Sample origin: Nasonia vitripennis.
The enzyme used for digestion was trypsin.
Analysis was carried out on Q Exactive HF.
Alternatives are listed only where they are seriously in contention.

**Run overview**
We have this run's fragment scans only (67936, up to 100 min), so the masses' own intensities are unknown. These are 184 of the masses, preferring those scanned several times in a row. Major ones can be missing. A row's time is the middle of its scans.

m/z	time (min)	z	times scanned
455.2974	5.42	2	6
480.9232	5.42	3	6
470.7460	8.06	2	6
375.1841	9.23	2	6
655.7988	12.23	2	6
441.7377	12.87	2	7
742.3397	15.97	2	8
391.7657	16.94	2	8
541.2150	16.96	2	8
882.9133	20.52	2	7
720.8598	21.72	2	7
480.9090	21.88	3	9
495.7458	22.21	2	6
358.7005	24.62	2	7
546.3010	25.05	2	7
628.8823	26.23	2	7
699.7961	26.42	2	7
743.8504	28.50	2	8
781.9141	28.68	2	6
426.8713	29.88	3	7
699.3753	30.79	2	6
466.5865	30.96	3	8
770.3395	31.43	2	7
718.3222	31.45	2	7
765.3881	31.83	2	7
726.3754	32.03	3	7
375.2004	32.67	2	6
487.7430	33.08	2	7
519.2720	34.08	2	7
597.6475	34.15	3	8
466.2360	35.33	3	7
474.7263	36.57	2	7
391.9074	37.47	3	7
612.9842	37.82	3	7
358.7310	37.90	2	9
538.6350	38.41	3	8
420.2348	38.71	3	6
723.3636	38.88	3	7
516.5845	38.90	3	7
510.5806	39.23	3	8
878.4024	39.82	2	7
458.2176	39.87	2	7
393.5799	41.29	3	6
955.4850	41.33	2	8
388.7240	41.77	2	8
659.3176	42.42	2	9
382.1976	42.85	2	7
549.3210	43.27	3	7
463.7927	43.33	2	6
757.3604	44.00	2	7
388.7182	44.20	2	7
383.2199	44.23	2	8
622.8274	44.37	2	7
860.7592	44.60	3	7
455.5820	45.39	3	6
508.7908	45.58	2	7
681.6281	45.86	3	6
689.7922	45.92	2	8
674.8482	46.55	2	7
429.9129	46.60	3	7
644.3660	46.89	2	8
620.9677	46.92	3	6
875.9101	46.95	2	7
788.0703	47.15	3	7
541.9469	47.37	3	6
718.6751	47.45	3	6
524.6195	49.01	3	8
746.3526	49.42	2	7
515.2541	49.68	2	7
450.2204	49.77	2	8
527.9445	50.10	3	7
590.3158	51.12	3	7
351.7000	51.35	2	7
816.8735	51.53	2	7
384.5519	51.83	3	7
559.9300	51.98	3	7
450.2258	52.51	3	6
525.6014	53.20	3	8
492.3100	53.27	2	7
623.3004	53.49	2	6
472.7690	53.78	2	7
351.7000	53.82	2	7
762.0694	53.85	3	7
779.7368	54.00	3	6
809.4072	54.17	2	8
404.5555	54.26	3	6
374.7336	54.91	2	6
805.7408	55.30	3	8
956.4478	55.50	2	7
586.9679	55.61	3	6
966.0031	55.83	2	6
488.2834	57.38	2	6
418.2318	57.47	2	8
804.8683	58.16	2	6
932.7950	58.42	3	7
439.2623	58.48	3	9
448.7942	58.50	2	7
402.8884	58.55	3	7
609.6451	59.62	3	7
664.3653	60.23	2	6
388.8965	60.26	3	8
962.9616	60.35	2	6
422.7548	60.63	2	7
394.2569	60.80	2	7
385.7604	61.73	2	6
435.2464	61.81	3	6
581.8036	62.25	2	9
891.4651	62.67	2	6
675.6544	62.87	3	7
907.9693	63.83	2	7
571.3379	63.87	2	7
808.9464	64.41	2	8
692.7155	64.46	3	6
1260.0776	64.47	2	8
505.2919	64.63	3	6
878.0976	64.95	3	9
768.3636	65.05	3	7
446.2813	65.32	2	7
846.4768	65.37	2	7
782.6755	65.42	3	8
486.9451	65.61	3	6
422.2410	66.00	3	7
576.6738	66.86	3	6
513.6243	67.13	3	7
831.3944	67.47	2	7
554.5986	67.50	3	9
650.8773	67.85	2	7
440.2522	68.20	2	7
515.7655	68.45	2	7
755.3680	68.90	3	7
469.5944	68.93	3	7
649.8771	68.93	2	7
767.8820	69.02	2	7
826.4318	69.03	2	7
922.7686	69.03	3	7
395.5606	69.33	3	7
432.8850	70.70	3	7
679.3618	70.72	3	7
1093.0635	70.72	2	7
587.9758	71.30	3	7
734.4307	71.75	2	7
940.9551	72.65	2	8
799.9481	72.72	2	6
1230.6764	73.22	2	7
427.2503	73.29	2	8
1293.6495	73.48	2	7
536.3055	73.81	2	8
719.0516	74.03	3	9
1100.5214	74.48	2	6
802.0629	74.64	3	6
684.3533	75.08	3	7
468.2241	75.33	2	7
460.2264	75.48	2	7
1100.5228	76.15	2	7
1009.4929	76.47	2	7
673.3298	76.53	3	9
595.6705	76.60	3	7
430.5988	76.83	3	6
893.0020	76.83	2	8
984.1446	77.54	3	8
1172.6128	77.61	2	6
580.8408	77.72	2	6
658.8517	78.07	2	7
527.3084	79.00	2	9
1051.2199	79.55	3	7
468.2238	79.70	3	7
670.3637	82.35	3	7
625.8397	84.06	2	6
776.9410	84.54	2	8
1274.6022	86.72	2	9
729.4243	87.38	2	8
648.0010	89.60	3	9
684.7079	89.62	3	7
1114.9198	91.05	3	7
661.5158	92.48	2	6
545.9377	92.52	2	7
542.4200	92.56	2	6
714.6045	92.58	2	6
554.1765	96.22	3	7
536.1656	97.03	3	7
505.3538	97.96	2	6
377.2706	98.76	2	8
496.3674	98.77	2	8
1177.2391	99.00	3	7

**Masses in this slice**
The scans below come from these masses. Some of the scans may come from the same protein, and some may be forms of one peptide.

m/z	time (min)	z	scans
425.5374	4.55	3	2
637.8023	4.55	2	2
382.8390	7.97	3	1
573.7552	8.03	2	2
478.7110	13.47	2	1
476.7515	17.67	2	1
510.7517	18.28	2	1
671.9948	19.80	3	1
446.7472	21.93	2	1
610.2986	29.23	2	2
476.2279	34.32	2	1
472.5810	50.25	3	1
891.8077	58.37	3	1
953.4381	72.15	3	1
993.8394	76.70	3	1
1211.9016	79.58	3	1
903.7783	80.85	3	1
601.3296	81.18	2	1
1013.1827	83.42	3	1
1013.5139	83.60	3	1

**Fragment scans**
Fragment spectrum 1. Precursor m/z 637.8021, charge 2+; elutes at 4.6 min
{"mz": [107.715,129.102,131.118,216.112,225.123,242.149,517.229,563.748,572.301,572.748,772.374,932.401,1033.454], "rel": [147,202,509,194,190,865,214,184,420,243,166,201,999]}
Interpretation: LQTC(cam)AEHC(cam)KK, 0.90
Source protein: Microtubule-actin cross-linking factor 1 (A0A7M7Q4I4)
What each peak is:
129.102  y1-H2O
225.123  b2-NH3
242.149  b2
517.229  y8++
572.301  y4
572.748  y9-NH3++
772.374  y6
932.401  y7
1033.454  y8

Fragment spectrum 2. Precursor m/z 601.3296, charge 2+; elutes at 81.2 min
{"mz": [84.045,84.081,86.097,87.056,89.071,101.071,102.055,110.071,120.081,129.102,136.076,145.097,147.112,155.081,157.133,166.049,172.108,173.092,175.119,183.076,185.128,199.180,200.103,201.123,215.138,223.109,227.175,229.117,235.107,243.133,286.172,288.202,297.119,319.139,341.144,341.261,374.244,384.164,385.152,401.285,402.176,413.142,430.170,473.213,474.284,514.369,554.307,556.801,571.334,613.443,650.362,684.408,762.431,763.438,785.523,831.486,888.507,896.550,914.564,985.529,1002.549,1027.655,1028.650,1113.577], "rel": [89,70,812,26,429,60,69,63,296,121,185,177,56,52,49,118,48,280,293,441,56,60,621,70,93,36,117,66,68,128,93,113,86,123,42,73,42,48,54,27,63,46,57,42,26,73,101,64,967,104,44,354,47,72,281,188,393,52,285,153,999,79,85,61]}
Interpretation: AQNGFLPWLR, 0.99
Source protein: Microtubule-actin cross-linking factor 1 (A0A7M7Q4I4)
What each peak is:
84.045  imm. Q-NH3
86.097  imm. L/I
87.056  imm. N
101.071  imm. Q
120.081  imm. F
172.108  a2
175.119  y1
183.076  b2-NH3
200.103  b2
288.202  y2
297.119  b3-NH3
319.139  int(NGF)
474.284  y3
554.307  y4-NH3
571.334  y4
831.486  y6
888.507  y7
985.529  y8-NH3
1002.549  y8
1113.577  y9-NH3
Likely also present: TAIETAVLLLR [z=2] - b2 173.092, y3 401.285, y4 514.369, y5 613.443, y7 785.523, y8 914.564, y9 1027.655

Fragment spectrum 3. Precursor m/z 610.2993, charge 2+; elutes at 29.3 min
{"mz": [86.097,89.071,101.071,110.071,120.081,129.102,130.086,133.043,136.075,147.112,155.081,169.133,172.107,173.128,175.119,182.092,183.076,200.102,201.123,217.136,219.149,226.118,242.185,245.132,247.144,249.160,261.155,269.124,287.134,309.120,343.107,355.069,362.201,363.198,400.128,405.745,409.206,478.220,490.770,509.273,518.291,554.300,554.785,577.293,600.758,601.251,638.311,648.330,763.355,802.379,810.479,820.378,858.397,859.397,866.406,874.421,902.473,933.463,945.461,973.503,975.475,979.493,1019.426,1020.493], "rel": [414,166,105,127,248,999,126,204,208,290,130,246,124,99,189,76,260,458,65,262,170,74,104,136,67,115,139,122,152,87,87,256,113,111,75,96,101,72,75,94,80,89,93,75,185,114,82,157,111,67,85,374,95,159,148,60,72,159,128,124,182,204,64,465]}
Interpretation: AQSLGDAVDTSR, 0.99
Source protein: Microtubule-actin cross-linking factor 1 (A0A7M7Q4I4)
What each peak is:
86.097  imm. L/I
101.071  imm. Q
172.107  a2
175.119  y1
182.092  b2-H2O
183.076  b2-NH3
200.102  b2
269.124  b3-H2O
287.134  b3
363.198  y3
478.220  y4
577.293  y5
648.330  y6
763.355  y7
820.378  y8
933.463  y9
1020.493  y10
Likely also present: QAC(cam)GYEFTNK [z=2] - y1 147.112, y2 261.155, y3 362.201, y4 509.273, y5 638.311, y7 858.397

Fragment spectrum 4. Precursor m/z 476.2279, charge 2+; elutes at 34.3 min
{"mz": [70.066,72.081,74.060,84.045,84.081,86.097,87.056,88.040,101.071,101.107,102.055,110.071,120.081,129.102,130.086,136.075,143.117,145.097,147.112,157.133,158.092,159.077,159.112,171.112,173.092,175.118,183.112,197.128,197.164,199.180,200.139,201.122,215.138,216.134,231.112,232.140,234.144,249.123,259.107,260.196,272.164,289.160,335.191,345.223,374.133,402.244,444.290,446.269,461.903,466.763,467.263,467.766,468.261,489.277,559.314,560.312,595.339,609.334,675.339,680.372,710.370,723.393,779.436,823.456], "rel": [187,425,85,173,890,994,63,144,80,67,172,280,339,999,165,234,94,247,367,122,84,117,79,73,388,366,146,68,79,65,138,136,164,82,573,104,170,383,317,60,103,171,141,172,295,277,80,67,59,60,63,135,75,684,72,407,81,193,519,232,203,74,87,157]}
Interpretation: EFDASLNR, 0.99
Source protein: Microtubule-actin cross-linking factor 1 (A0A7M7Q4I4)
What each peak is:
84.045  imm. E-H2O
86.097  imm. L/I
87.056  imm. N
88.040  imm. D
102.055  a1
120.081  imm. F
158.092  y1-NH3
175.118  y1
249.123  a2
259.107  b2-H2O
289.160  y2
374.133  b3-H2O
402.244  y3
489.277  y4
560.312  y5
675.339  y6
Likely also present: KLDFITSK [z=2] - y1 147.112, y2 234.144, y3 335.191, y5 595.339, y6 710.370, y7 823.456

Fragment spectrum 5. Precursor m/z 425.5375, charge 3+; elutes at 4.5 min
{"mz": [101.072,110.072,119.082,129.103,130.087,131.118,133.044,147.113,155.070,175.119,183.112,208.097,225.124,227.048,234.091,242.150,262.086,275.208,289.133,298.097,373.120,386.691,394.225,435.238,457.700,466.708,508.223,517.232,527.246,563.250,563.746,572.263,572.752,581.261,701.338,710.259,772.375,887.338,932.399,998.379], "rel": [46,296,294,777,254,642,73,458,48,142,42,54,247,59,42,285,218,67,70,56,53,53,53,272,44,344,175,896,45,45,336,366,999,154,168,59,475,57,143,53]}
Same neutral mass as scan 1, at another charge and at about the same time. Shared peaks include scan 1's b2, y6, y7 and y8++.
Interpretation: LQTC(cam)AEHC(cam)KK, 0.99
Source protein: Microtubule-actin cross-linking factor 1 (A0A7M7Q4I4)
What each peak is:
101.072  imm. Q
110.072  imm. H
129.103  y1-H2O
130.087  y1-NH3
133.044  imm. C(cam)
147.113  y1
225.124  b2-NH3
234.091  int(TC(cam)-CO)
242.150  b2
262.086  int(TC(cam))
275.208  y2
289.133  int(C(cam)K)
298.097  int(HC(cam))
386.691  y6++
435.238  y3
457.700  y7-H2O++
466.708  y7++
508.223  y8-H2O++
517.232  y8++
572.752  y9-NH3++
581.261  y9++
701.338  y5
772.375  y6
932.399  y7

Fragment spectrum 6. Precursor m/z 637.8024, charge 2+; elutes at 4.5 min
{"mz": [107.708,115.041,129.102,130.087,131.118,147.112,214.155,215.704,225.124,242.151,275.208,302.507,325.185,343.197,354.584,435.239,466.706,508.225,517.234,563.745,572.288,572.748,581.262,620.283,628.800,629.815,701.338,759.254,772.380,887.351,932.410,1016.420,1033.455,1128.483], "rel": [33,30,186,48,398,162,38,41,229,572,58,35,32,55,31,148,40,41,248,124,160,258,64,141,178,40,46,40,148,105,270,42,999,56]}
The same neutral mass as scan 5, at another charge and at about the same time. The peaks in common include that scan's y2, y3, y5, y6, y7, y7++, y8++ and y9++.
Interpretation: LQTC(cam)AEHC(cam)KK, 0.99
Source protein: Microtubule-actin cross-linking factor 1 (A0A7M7Q4I4)
What each peak is:
129.102  y1-H2O
130.087  y1-NH3
147.112  y1
214.155  a2
225.124  b2-NH3
242.151  b2
275.208  y2
325.185  b3-H2O
343.197  b3
435.239  y3
466.706  y7++
508.225  y8-H2O++
517.234  y8++
572.288  y4
572.748  y9-NH3++
581.262  y9++
628.800  precursor-H2O++
701.338  y5
772.380  y6
932.410  y7
1016.420  y8-NH3
1033.455  y8
1128.483  b9

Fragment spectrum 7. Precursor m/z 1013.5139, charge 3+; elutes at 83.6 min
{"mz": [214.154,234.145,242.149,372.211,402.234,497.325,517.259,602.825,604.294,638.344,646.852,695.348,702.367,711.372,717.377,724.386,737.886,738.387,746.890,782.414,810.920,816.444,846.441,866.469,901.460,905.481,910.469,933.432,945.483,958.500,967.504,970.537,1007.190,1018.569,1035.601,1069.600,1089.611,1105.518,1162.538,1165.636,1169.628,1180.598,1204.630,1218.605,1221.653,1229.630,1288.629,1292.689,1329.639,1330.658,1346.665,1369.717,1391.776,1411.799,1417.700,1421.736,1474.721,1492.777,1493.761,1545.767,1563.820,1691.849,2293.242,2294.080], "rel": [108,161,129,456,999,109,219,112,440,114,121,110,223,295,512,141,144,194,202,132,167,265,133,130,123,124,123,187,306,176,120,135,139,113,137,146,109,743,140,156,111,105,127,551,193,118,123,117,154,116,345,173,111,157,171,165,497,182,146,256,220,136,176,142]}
Interpretation: QLEGQRPLLADAEAAGAQLC(cam)EVLSDPASK with an M+1 precursor, 0.99
Source protein: Microtubule-actin cross-linking factor 1 (A0A7M7Q4I4)
What each peak is:
214.154  a2
234.145  y2
242.149  b2
402.234  y4
517.259  y5
602.825  b11-NH3++
604.294  y6
638.344  b12-NH3++
646.852  b12++
695.348  b6-NH3
702.367  b13-H2O++
711.372  b13++
717.377  y7
737.886  b14-H2O++
738.387  b14-H2O++ M+1
746.890  b14++
782.414  b15++
810.920  b16++
816.444  y8
846.441  b17++
901.460  b18-H2O++
905.481  b8-NH3
910.469  b18++
945.483  y9
958.500  b19-NH3++
1018.569  b9-NH3
1035.601  b9
1089.611  b10-NH3
1105.518  y10
1204.630  b11-NH3
1218.605  y11
1221.653  b11
1292.689  b12
1329.639  y12-NH3
1346.665  y12
1417.700  y13
1421.736  b13
1474.721  y14
1492.777  b14
1545.767  y15
1563.820  b15

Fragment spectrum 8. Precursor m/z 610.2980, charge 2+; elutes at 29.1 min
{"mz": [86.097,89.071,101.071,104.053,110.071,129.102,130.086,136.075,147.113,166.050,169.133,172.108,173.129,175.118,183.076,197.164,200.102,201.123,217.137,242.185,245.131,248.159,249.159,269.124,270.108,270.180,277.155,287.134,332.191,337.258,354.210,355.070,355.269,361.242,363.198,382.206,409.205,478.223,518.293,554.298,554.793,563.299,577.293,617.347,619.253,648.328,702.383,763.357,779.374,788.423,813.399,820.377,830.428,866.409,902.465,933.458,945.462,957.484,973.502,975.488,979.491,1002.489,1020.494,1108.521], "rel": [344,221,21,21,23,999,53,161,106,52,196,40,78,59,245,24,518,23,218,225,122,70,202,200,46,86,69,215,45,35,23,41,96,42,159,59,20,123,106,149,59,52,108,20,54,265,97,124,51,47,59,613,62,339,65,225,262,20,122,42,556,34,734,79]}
The same precursor as scan 3 and at about the same time. Shared peaks include that scan's y3, y4, y5, y6, y7, y8, y9 and y10.
Interpretation: AQSLGDAVDTSR, 0.99
Source protein: Microtubule-actin cross-linking factor 1 (A0A7M7Q4I4)
What each peak is:
86.097  imm. L/I
101.071  imm. Q
172.108  a2
173.129  int(SL-CO)
175.118  y1
183.076  b2-NH3
200.102  b2
201.123  int(SL)
269.124  b3-H2O
270.108  b3-NH3
287.134  b3
363.198  y3
382.206  b4-H2O
478.223  y4
577.293  y5
648.328  y6
763.357  y7
820.377  y8
933.458  y9
1002.489  y10-H2O
1020.494  y10

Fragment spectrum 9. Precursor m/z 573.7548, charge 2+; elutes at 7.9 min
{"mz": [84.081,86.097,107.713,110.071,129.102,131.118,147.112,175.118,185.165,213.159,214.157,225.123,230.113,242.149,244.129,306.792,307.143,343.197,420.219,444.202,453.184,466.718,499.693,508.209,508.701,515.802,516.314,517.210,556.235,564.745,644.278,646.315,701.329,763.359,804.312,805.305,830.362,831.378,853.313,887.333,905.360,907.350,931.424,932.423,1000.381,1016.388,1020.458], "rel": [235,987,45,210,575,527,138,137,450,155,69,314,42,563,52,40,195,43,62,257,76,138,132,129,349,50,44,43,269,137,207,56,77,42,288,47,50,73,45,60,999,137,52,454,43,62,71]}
Compared with scan 1, this peptide measures about 128.09 Da lighter. Recurring here: that scan's b2. Shifted by that mass, divided by the ion's charge: scan 1's y4 to 444.202 (y3 here), y6 to 644.278 (y5 here), y7 to 804.312 (y6 here), y8 to 905.360 (y7 here), y8++ to 453.184 (y7++ here).
Interpretation: LQTC(cam)AEHC(cam)K, 0.99
Source protein: Microtubule-actin cross-linking factor 1 (A0A7M7Q4I4)
What each peak is:
84.081  imm. K-NH3
86.097  imm. L/I
110.071  imm. H
129.102  y1-H2O
147.112  y1
214.157  a2
225.123  b2-NH3
230.113  int(QT)
242.149  b2
307.143  y2
343.197  b3
444.202  y3
453.184  y7++
508.209  y8-H2O++
508.701  y8-NH3++
517.210  y8++
564.745  precursor-H2O++
644.278  y5
804.312  y6
905.360  y7
1016.388  y8-NH3

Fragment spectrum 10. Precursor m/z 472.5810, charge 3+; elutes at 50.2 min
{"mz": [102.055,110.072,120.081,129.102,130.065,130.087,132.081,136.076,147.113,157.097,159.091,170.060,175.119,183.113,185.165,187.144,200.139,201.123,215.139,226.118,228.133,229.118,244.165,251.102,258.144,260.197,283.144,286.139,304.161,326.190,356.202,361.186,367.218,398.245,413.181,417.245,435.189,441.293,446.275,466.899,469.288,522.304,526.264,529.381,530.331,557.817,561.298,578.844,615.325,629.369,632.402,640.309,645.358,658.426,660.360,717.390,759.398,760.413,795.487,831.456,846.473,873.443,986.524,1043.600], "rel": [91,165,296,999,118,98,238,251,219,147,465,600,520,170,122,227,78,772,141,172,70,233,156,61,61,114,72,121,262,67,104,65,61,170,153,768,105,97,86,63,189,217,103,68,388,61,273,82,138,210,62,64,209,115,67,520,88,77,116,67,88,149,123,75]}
Interpretation: WDKLNNDLLER, 0.99
Source protein: Microtubule-actin cross-linking factor 1 (A0A7M7Q4I4)
What each peak is:
102.055  imm. E
159.091  imm. W
175.119  y1
304.161  y2
413.181  b3-NH3
417.245  y3
435.189  b7-NH3++
466.899  precursor-NH3+++
526.264  b4-NH3
530.331  y4
557.817  y9++
615.325  y10++
640.309  b5-NH3
645.358  y5
759.398  y6
873.443  y7
986.524  y8
Likely also present: GVTLTFHEILKR [z=3] - b2 157.097, b3 258.144, y4 529.381, y5 658.426, y6 795.487, y8 1043.600

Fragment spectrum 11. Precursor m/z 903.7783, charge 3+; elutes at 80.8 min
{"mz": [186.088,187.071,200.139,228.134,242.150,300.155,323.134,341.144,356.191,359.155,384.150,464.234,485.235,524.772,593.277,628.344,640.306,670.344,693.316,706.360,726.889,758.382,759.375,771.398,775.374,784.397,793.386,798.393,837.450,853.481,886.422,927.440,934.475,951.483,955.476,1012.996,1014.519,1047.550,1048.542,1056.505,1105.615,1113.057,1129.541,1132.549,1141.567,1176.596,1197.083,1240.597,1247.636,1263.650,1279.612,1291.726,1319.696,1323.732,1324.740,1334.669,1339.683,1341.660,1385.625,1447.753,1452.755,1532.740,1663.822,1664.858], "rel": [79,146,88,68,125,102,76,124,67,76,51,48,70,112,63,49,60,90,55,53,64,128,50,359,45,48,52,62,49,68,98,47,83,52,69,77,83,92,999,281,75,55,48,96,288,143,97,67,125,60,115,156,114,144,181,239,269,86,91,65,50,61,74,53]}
Interpretation: DALQGISDNLDDLPLDKDPEEQLR, 0.99
Source protein: Microtubule-actin cross-linking factor 1 (A0A7M7Q4I4)
What each peak is:
187.071  b2
300.155  b3
359.155  int(DKD)
485.235  b5
670.344  y11++
726.889  y12++
771.398  y6
784.397  y13++
886.422  y7
955.476  y16++
1012.996  y17++
1014.519  y8
1056.505  y18++
1113.057  y19++
1129.541  y9
1132.549  y20-H2O++
1141.567  y20++
1197.083  y21-NH3++
1339.683  y11
1452.755  y12

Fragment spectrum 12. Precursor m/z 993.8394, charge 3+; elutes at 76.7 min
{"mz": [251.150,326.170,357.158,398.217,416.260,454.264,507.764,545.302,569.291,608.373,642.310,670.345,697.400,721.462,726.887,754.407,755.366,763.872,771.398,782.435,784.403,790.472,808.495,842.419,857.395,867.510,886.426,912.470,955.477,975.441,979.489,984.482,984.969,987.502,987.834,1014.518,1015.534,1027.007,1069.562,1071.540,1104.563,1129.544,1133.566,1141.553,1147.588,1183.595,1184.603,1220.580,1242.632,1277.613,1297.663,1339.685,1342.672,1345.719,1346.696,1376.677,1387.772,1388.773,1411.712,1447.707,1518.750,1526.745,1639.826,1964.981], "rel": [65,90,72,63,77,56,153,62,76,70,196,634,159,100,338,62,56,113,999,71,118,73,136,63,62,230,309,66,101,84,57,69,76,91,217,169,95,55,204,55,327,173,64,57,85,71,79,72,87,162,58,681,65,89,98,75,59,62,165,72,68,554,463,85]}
Interpretation: LRDALQGISDNLDDLPLDKDPEEQLR with an M+1 precursor, 0.99
Source protein: Microtubule-actin cross-linking factor 1 (A0A7M7Q4I4)
What each peak is:
326.170  int(DLP)
416.260  y3
454.264  int(PLDK)
507.764  y8++
545.302  y4
569.291  int(PLDKD)
670.345  y11++
697.400  b6
726.887  y12++
755.366  b14-NH3++
763.872  b14++
771.398  y6
784.403  y13++
867.510  b8
886.426  y7
955.477  y16++
987.502  precursor-H2O+++
987.834  precursor-NH3+++
1014.518  y8
1069.562  b10
1104.563  b20++
1129.544  y9
1141.553  y20++
1183.595  b11
1184.603  b11 M+1
1242.632  y10
1297.663  y23++
1339.685  y11
1411.712  b13
1526.745  b14
1639.826  b15
1964.981  b18

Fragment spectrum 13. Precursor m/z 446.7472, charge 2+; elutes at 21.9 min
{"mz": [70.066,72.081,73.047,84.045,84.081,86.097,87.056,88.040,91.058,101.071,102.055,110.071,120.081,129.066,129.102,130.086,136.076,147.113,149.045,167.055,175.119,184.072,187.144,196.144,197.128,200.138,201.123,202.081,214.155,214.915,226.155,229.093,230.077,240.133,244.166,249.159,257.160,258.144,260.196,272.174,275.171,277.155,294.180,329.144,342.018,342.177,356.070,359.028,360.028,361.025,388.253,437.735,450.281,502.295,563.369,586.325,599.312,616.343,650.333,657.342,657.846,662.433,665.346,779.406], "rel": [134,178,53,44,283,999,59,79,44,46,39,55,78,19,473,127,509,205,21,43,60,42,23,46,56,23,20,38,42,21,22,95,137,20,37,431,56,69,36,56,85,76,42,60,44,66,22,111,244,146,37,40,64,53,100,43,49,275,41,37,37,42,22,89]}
Interpretation: LYNNLQK, 0.99
Source protein: Microtubule-actin cross-linking factor 1 (A0A7M7Q4I4)
What each peak is:
84.045  imm. Q-NH3
84.081  imm. K-NH3
86.097  imm. L/I
87.056  imm. N
101.071  imm. Q
129.102  y1-H2O
130.086  y1-NH3
136.076  imm. Y
147.113  y1
229.093  int(NN)
249.159  a2
257.160  y2-H2O
258.144  y2-NH3
275.171  y2
277.155  b2
342.177  int(NNL)
388.253  y3
502.295  y4
599.312  y5-NH3
616.343  y5
779.406  y6

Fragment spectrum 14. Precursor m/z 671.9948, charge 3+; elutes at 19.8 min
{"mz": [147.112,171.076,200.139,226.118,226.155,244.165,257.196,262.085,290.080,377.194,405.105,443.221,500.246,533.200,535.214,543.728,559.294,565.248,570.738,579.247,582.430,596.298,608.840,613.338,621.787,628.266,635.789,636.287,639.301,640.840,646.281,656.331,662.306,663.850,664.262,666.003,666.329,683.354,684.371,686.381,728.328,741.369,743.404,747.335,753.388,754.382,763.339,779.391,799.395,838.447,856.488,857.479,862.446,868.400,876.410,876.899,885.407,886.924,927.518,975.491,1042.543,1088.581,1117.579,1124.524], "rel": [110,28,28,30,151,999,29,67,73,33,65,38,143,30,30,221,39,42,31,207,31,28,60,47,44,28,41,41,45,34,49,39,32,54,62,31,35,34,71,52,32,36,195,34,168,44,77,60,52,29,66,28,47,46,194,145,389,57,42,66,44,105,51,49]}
Interpretation: C(cam)EDKLTSHDALGGAAKDPK with an M+1 precursor, 0.99
Source protein: Microtubule-actin cross-linking factor 1 (A0A7M7Q4I4)
What each peak is:
147.112  y1
200.139  int(AK)
226.155  y2-H2O
244.165  y2
262.085  a2
290.080  b2
405.105  b3
533.200  b4
535.214  b9-NH3++
543.728  b9++
570.738  b10-NH3++
579.247  b10++
635.789  b11++
636.287  b11++ M+1
646.281  b5
686.381  y7
728.328  b14++
743.404  y8
747.335  b6
856.488  y9
862.446  y17++
876.410  b17-H2O++
876.899  b17-NH3++
885.407  b17++
927.518  y10
1042.543  y11

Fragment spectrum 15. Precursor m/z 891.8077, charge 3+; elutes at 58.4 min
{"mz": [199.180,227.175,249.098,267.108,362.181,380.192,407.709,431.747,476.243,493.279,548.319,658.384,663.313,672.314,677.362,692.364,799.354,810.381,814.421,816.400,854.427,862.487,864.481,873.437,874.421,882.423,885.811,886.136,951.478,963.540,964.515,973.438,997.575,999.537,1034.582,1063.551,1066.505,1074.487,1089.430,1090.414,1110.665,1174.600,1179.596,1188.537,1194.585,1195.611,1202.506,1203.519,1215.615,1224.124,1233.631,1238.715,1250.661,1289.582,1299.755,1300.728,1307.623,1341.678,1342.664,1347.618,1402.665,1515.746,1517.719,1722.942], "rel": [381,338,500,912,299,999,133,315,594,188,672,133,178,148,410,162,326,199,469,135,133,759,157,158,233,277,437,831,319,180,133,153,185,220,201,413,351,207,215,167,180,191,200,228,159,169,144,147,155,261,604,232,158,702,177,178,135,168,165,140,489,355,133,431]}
Interpretation: LLVSADREILQQQLDHHEPIYR, 0.99
Source protein: Microtubule-actin cross-linking factor 1 (A0A7M7Q4I4)
What each peak is:
199.180  a2
227.175  b2
407.709  y6++
476.243  y7++
548.319  y4
677.362  y5
814.421  y6
885.811  precursor-H2O+++
886.136  precursor-NH3+++
951.478  y7
997.575  b9
1063.551  b18++
1066.505  y8
1110.665  b10
1174.600  y19++
1179.596  y9
1215.615  y20-NH3++
1224.124  y20++
1238.715  b11
1722.942  b15

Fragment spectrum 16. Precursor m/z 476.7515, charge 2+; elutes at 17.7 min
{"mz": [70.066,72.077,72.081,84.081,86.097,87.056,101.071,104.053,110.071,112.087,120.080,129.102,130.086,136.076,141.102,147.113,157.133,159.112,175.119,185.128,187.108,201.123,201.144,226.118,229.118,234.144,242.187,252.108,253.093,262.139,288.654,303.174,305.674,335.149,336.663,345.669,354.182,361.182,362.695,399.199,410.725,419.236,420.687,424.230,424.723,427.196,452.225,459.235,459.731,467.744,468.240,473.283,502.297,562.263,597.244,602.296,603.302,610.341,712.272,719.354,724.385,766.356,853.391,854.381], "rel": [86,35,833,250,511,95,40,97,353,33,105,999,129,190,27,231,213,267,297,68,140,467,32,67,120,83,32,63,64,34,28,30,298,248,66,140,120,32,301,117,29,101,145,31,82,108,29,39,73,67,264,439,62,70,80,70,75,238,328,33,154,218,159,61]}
Interpretation: DLNHGLQR, 0.99
Source protein: Microtubule-actin cross-linking factor 1 (A0A7M7Q4I4)
What each peak is:
86.097  imm. L/I
87.056  imm. N
101.071  imm. Q
110.071  imm. H
112.087  imm. R-NH3
175.119  y1
201.123  a2
229.118  b2
303.174  y2
305.674  y5++
354.182  y6-NH3++
362.695  y6++
410.725  y7-NH3++
419.236  y7++
467.744  precursor-H2O++
468.240  precursor-NH3++
473.283  y4
610.341  y5
724.385  y6

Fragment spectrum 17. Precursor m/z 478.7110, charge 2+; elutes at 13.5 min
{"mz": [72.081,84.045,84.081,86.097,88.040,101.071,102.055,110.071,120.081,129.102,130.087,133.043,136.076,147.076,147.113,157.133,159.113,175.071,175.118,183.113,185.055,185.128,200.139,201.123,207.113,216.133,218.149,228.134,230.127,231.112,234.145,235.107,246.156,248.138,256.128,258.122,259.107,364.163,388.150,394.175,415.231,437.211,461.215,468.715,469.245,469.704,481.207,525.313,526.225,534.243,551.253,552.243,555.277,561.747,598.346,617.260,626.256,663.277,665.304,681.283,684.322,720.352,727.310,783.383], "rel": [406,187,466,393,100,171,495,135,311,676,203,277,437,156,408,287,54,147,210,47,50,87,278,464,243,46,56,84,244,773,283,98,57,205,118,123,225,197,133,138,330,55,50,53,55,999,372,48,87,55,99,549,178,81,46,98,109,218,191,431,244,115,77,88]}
Interpretation: QFEASC(cam)SK, 0.99
Source protein: Microtubule-actin cross-linking factor 1 (A0A7M7Q4I4)
What each peak is:
84.045  imm. E-H2O
84.081  imm. K-NH3
101.071  a1
102.055  imm. E
120.081  imm. F
129.102  y1-H2O
130.087  y1-NH3
133.043  imm. C(cam)
147.113  y1
216.133  y2-H2O
234.145  y2
248.138  a2
258.122  b2-H2O
259.107  b2-NH3
388.150  b3-NH3
394.175  y3
469.704  precursor-H2O++
481.207  y4
552.243  y5
663.277  y6-H2O
681.283  y6

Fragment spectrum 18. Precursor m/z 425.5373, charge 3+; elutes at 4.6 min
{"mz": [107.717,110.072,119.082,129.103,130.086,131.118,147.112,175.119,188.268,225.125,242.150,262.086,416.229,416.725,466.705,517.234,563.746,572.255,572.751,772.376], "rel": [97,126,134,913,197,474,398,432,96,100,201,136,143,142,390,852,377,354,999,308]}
The same neutral mass as scan 6, in a different charge state and at about the same time. Recurring here: scan 6's b2, y1, y6, y7++ and y8++.
Interpretation: LQTC(cam)AEHC(cam)KK, 0.90
Source protein: Microtubule-actin cross-linking factor 1 (A0A7M7Q4I4)
What each peak is:
110.072  imm. H
129.103  y1-H2O
130.086  y1-NH3
147.112  y1
225.125  b2-NH3
242.150  b2
262.086  int(TC(cam))
466.705  y7++
517.234  y8++
572.255  y9-H2O++
572.751  y9-NH3++
772.376  y6

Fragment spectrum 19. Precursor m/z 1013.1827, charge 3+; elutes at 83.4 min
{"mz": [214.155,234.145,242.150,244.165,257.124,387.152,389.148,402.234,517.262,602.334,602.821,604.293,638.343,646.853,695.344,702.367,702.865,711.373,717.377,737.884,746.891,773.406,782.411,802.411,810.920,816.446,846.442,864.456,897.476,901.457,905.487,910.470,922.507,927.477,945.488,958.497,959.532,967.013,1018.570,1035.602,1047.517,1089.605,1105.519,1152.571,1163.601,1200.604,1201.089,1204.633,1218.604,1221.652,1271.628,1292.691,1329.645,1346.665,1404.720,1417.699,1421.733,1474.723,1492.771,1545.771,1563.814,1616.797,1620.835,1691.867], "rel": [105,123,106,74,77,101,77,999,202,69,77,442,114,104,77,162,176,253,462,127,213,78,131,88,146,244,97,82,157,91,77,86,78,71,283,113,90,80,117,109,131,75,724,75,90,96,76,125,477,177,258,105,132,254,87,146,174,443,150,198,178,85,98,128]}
Interpretation: QLEGQRPLLADAEAAGAQLC(cam)EVLSDPASK, 0.99
Source protein: Microtubule-actin cross-linking factor 1 (A0A7M7Q4I4)
What each peak is:
214.155  a2
234.145  y2
242.150  b2
257.124  int(GAQ)
387.152  int(ADAE)
389.148  int(C(cam)EV)
402.234  y4
517.262  y5
602.334  b11-H2O++
602.821  b11-NH3++
604.293  y6
638.343  b12-NH3++
646.853  b12++
695.344  b6-NH3
702.367  b13-H2O++
702.865  b13-NH3++
711.373  b13++
717.377  y7
737.884  b14-H2O++
746.891  b14++
773.406  b15-H2O++
782.411  b15++
802.411  b16-NH3++
810.920  b16++
816.446  y8
846.442  b17++
901.457  b18-H2O++
905.487  b8-NH3
910.470  b18++
922.507  b8
927.477  y9-H2O
945.488  y9
958.497  b19-NH3++
967.013  b19++
1018.570  b9-NH3
1035.602  b9
1089.605  b10-NH3
1105.519  y10
1152.571  b22-NH3++
1200.604  y11-H2O
1204.633  b11-NH3
1218.604  y11
1221.652  b11
1292.691  b12
1329.645  y12-NH3
1346.665  y12
1404.720  b13-NH3
1417.699  y13
1421.733  b13
1474.723  y14
1492.771  b14
1545.771  y15
1563.814  b15
1616.797  y16
1620.835  b16
1691.867  b17

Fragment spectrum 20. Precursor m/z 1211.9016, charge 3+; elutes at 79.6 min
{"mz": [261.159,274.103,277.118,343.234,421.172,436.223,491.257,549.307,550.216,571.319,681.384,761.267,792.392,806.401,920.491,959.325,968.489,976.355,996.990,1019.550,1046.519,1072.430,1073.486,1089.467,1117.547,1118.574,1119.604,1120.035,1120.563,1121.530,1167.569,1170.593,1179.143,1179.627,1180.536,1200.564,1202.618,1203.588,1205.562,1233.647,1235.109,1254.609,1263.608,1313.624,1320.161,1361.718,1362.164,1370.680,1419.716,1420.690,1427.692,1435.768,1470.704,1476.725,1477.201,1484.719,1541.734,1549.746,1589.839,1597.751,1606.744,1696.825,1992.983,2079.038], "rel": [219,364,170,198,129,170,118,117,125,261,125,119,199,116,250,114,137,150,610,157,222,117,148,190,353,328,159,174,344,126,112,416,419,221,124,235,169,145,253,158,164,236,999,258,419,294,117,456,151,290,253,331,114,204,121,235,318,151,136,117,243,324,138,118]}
Interpretation: SGEFENNNTLGETFVGAC(cam)DIDKDVVKNELSAMK with an M+2 precursor, 0.75; or SGEFEN(deam)NNTLGETFVGAC(cam)DIDKDVVKNELSAMK with an M+1 precursor, 0.15
Source protein: Microtubule-actin cross-linking factor 1 (A0A7M7Q4I4)
What each peak is (top candidate):
274.103  b3
277.118  int(EF)
421.172  b4
436.223  y4
549.307  y5
550.216  b5
681.384  y12++
761.267  b7-NH3
792.392  y7
920.491  y8
968.489  y17++
976.355  b9-NH3
996.990  y18++
1019.550  y9
1046.519  y19++
1089.467  b10-NH3
1170.593  y21++
1205.562  precursor-NH3+++
1233.647  y11
1235.109  y22++
1254.609  y23-H2O++
1263.608  y23++
1320.161  y24++
1362.164  y25-NH3++
1370.680  y25++
1427.692  y26++
1484.719  y27++
1541.734  y28++
1589.839  y14
1597.751  y29-NH3++
1992.983  y18

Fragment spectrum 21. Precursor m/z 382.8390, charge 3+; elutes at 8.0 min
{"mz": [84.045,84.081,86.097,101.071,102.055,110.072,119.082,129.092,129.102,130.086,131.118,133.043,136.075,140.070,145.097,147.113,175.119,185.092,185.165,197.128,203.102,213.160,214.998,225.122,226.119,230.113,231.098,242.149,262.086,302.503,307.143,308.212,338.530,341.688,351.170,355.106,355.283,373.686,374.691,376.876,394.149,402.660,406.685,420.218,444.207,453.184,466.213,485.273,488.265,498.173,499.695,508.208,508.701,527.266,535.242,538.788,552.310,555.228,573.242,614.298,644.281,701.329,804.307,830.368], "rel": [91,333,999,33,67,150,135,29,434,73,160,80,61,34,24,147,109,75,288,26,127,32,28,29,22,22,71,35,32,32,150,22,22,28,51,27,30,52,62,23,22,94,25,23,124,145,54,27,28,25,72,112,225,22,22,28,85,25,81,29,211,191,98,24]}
The same neutral mass as scan 9, in a different charge state and at about the same time. Recurring here: that scan's b2, y1, y2, y3, y5, y6 and y7++.
Interpretation: LQTC(cam)AEHC(cam)K, 0.99
Source protein: Microtubule-actin cross-linking factor 1 (A0A7M7Q4I4)
What each peak is:
84.045  imm. E-H2O
84.081  imm. K-NH3
86.097  imm. L/I
101.071  imm. Q
102.055  imm. E
110.072  imm. H
129.102  y1-H2O
130.086  y1-NH3
133.043  imm. C(cam)
147.113  y1
225.122  b2-NH3
230.113  int(QT)
242.149  b2
262.086  int(TC(cam))
307.143  y2
394.149  y6-NH3++
402.660  y6++
444.207  y3
453.184  y7++
498.173  int(C(cam)AEH)
508.208  y8-H2O++
508.701  y8-NH3++
555.228  y4-H2O
573.242  y4
644.281  y5
804.307  y6

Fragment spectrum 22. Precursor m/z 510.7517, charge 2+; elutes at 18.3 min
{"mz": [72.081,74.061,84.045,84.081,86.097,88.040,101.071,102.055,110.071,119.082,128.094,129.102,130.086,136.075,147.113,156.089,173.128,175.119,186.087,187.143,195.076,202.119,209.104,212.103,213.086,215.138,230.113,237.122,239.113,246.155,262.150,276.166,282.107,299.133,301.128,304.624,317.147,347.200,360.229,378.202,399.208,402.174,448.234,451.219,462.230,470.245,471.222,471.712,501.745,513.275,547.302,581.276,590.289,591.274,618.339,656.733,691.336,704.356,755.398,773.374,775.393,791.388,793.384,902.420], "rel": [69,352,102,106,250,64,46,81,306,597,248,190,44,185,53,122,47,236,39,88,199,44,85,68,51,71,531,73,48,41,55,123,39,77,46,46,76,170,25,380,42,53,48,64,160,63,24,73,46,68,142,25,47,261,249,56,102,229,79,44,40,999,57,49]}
Interpretation: TQSLEDTAR, 0.99
Source protein: Microtubule-actin cross-linking factor 1 (A0A7M7Q4I4)
What each peak is:
74.061  a1
84.045  imm. E-H2O
86.097  imm. L/I
88.040  imm. D
101.071  imm. Q
102.055  imm. E
175.119  y1
202.119  a2
212.103  b2-H2O
213.086  b2-NH3
230.113  b2
246.155  y2
299.133  b3-H2O
317.147  b3
347.200  y3
451.219  y8-H2O++
462.230  y4
501.745  precursor-H2O++
591.274  y5
704.356  y6
773.374  y7-H2O
791.388  y7
902.420  y8-NH3

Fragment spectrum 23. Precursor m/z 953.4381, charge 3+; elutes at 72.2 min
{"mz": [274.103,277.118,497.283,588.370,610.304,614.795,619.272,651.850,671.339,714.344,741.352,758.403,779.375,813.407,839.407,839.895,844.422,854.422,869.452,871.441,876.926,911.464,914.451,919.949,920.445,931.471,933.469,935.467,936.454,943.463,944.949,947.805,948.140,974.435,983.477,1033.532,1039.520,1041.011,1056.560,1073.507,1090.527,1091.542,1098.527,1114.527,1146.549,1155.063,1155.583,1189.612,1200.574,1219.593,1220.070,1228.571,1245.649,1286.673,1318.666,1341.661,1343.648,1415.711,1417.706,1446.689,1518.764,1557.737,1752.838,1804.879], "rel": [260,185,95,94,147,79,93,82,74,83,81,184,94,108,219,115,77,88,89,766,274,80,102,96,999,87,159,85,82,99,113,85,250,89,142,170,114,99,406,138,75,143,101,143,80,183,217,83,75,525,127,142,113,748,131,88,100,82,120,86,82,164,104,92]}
Interpretation: SGEFENNNTLGETFVGAC(cam)DIDKDVVK, 0.90
Source protein: Microtubule-actin cross-linking factor 1 (A0A7M7Q4I4)
What each peak is:
274.103  b3
588.370  y5
610.304  y11++
839.407  y15-H2O++
839.895  y15-NH3++
876.926  y16++
933.469  y17++
1041.011  y19++
1091.542  y9
1146.549  y21-NH3++
1155.063  y21++
1219.593  y11
1318.666  y12
1752.838  y16

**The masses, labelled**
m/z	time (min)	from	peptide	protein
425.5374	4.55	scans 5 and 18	LQTC(cam)AEHC(cam)KK	Microtubule-actin cross-linking factor 1 (A0A7M7Q4I4)
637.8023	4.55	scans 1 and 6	LQTC(cam)AEHC(cam)KK	Microtubule-actin cross-linking factor 1 (A0A7M7Q4I4)
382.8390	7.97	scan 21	LQTC(cam)AEHC(cam)K	Microtubule-actin cross-linking factor 1 (A0A7M7Q4I4)
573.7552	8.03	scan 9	LQTC(cam)AEHC(cam)K	Microtubule-actin cross-linking factor 1 (A0A7M7Q4I4)
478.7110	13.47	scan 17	QFEASC(cam)SK	Microtubule-actin cross-linking factor 1 (A0A7M7Q4I4)
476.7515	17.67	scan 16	DLNHGLQR	Microtubule-actin cross-linking factor 1 (A0A7M7Q4I4)
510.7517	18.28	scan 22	TQSLEDTAR	Microtubule-actin cross-linking factor 1 (A0A7M7Q4I4)
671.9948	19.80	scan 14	C(cam)EDKLTSHDALGGAAKDPK with an M+1 precursor	Microtubule-actin cross-linking factor 1 (A0A7M7Q4I4)
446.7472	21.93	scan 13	LYNNLQK	Microtubule-actin cross-linking factor 1 (A0A7M7Q4I4)
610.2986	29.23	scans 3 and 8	AQSLGDAVDTSR	Microtubule-actin cross-linking factor 1 (A0A7M7Q4I4)
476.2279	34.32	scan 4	EFDASLNR	Microtubule-actin cross-linking factor 1 (A0A7M7Q4I4)
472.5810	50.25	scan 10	WDKLNNDLLER	Microtubule-actin cross-linking factor 1 (A0A7M7Q4I4)
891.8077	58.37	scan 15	LLVSADREILQQQLDHHEPIYR	Microtubule-actin cross-linking factor 1 (A0A7M7Q4I4)
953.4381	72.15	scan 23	SGEFENNNTLGETFVGAC(cam)DIDKDVVK	Microtubule-actin cross-linking factor 1 (A0A7M7Q4I4)
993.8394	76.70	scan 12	LRDALQGISDNLDDLPLDKDPEEQLR with an M+1 precursor	Microtubule-actin cross-linking factor 1 (A0A7M7Q4I4)
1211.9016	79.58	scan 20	SGEFENNNTLGETFVGAC(cam)DIDKDVVKNELSAMK with an M+2 precursor (uncertain)	Microtubule-actin cross-linking factor 1 (A0A7M7Q4I4)
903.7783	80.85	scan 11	DALQGISDNLDDLPLDKDPEEQLR	Microtubule-actin cross-linking factor 1 (A0A7M7Q4I4)
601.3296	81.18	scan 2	AQNGFLPWLR	Microtubule-actin cross-linking factor 1 (A0A7M7Q4I4)
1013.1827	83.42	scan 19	QLEGQRPLLADAEAAGAQLC(cam)EVLSDPASK	Microtubule-actin cross-linking factor 1 (A0A7M7Q4I4)
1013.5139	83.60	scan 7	QLEGQRPLLADAEAAGAQLC(cam)EVLSDPASK with an M+1 precursor	Microtubule-actin cross-linking factor 1 (A0A7M7Q4I4)

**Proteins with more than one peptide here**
- Scans 1, 2, 3, 4, 5, 6, 7, 8, 9, 10, 11, 12, 13, 14, 15, 16, 17, 18, 19, 20, 21, 22 and 23: 17 peptides of Microtubule-actin cross-linking factor 1 (A0A7M7Q4I4). These scans cover residues 5248-5293, 5301-5329, 5342-5348, 5366-5373, 5389-5410, 5466-5475, 5479-5488, 5525-5557, 5560-5579 and 5590-5616 of its 8240 residues.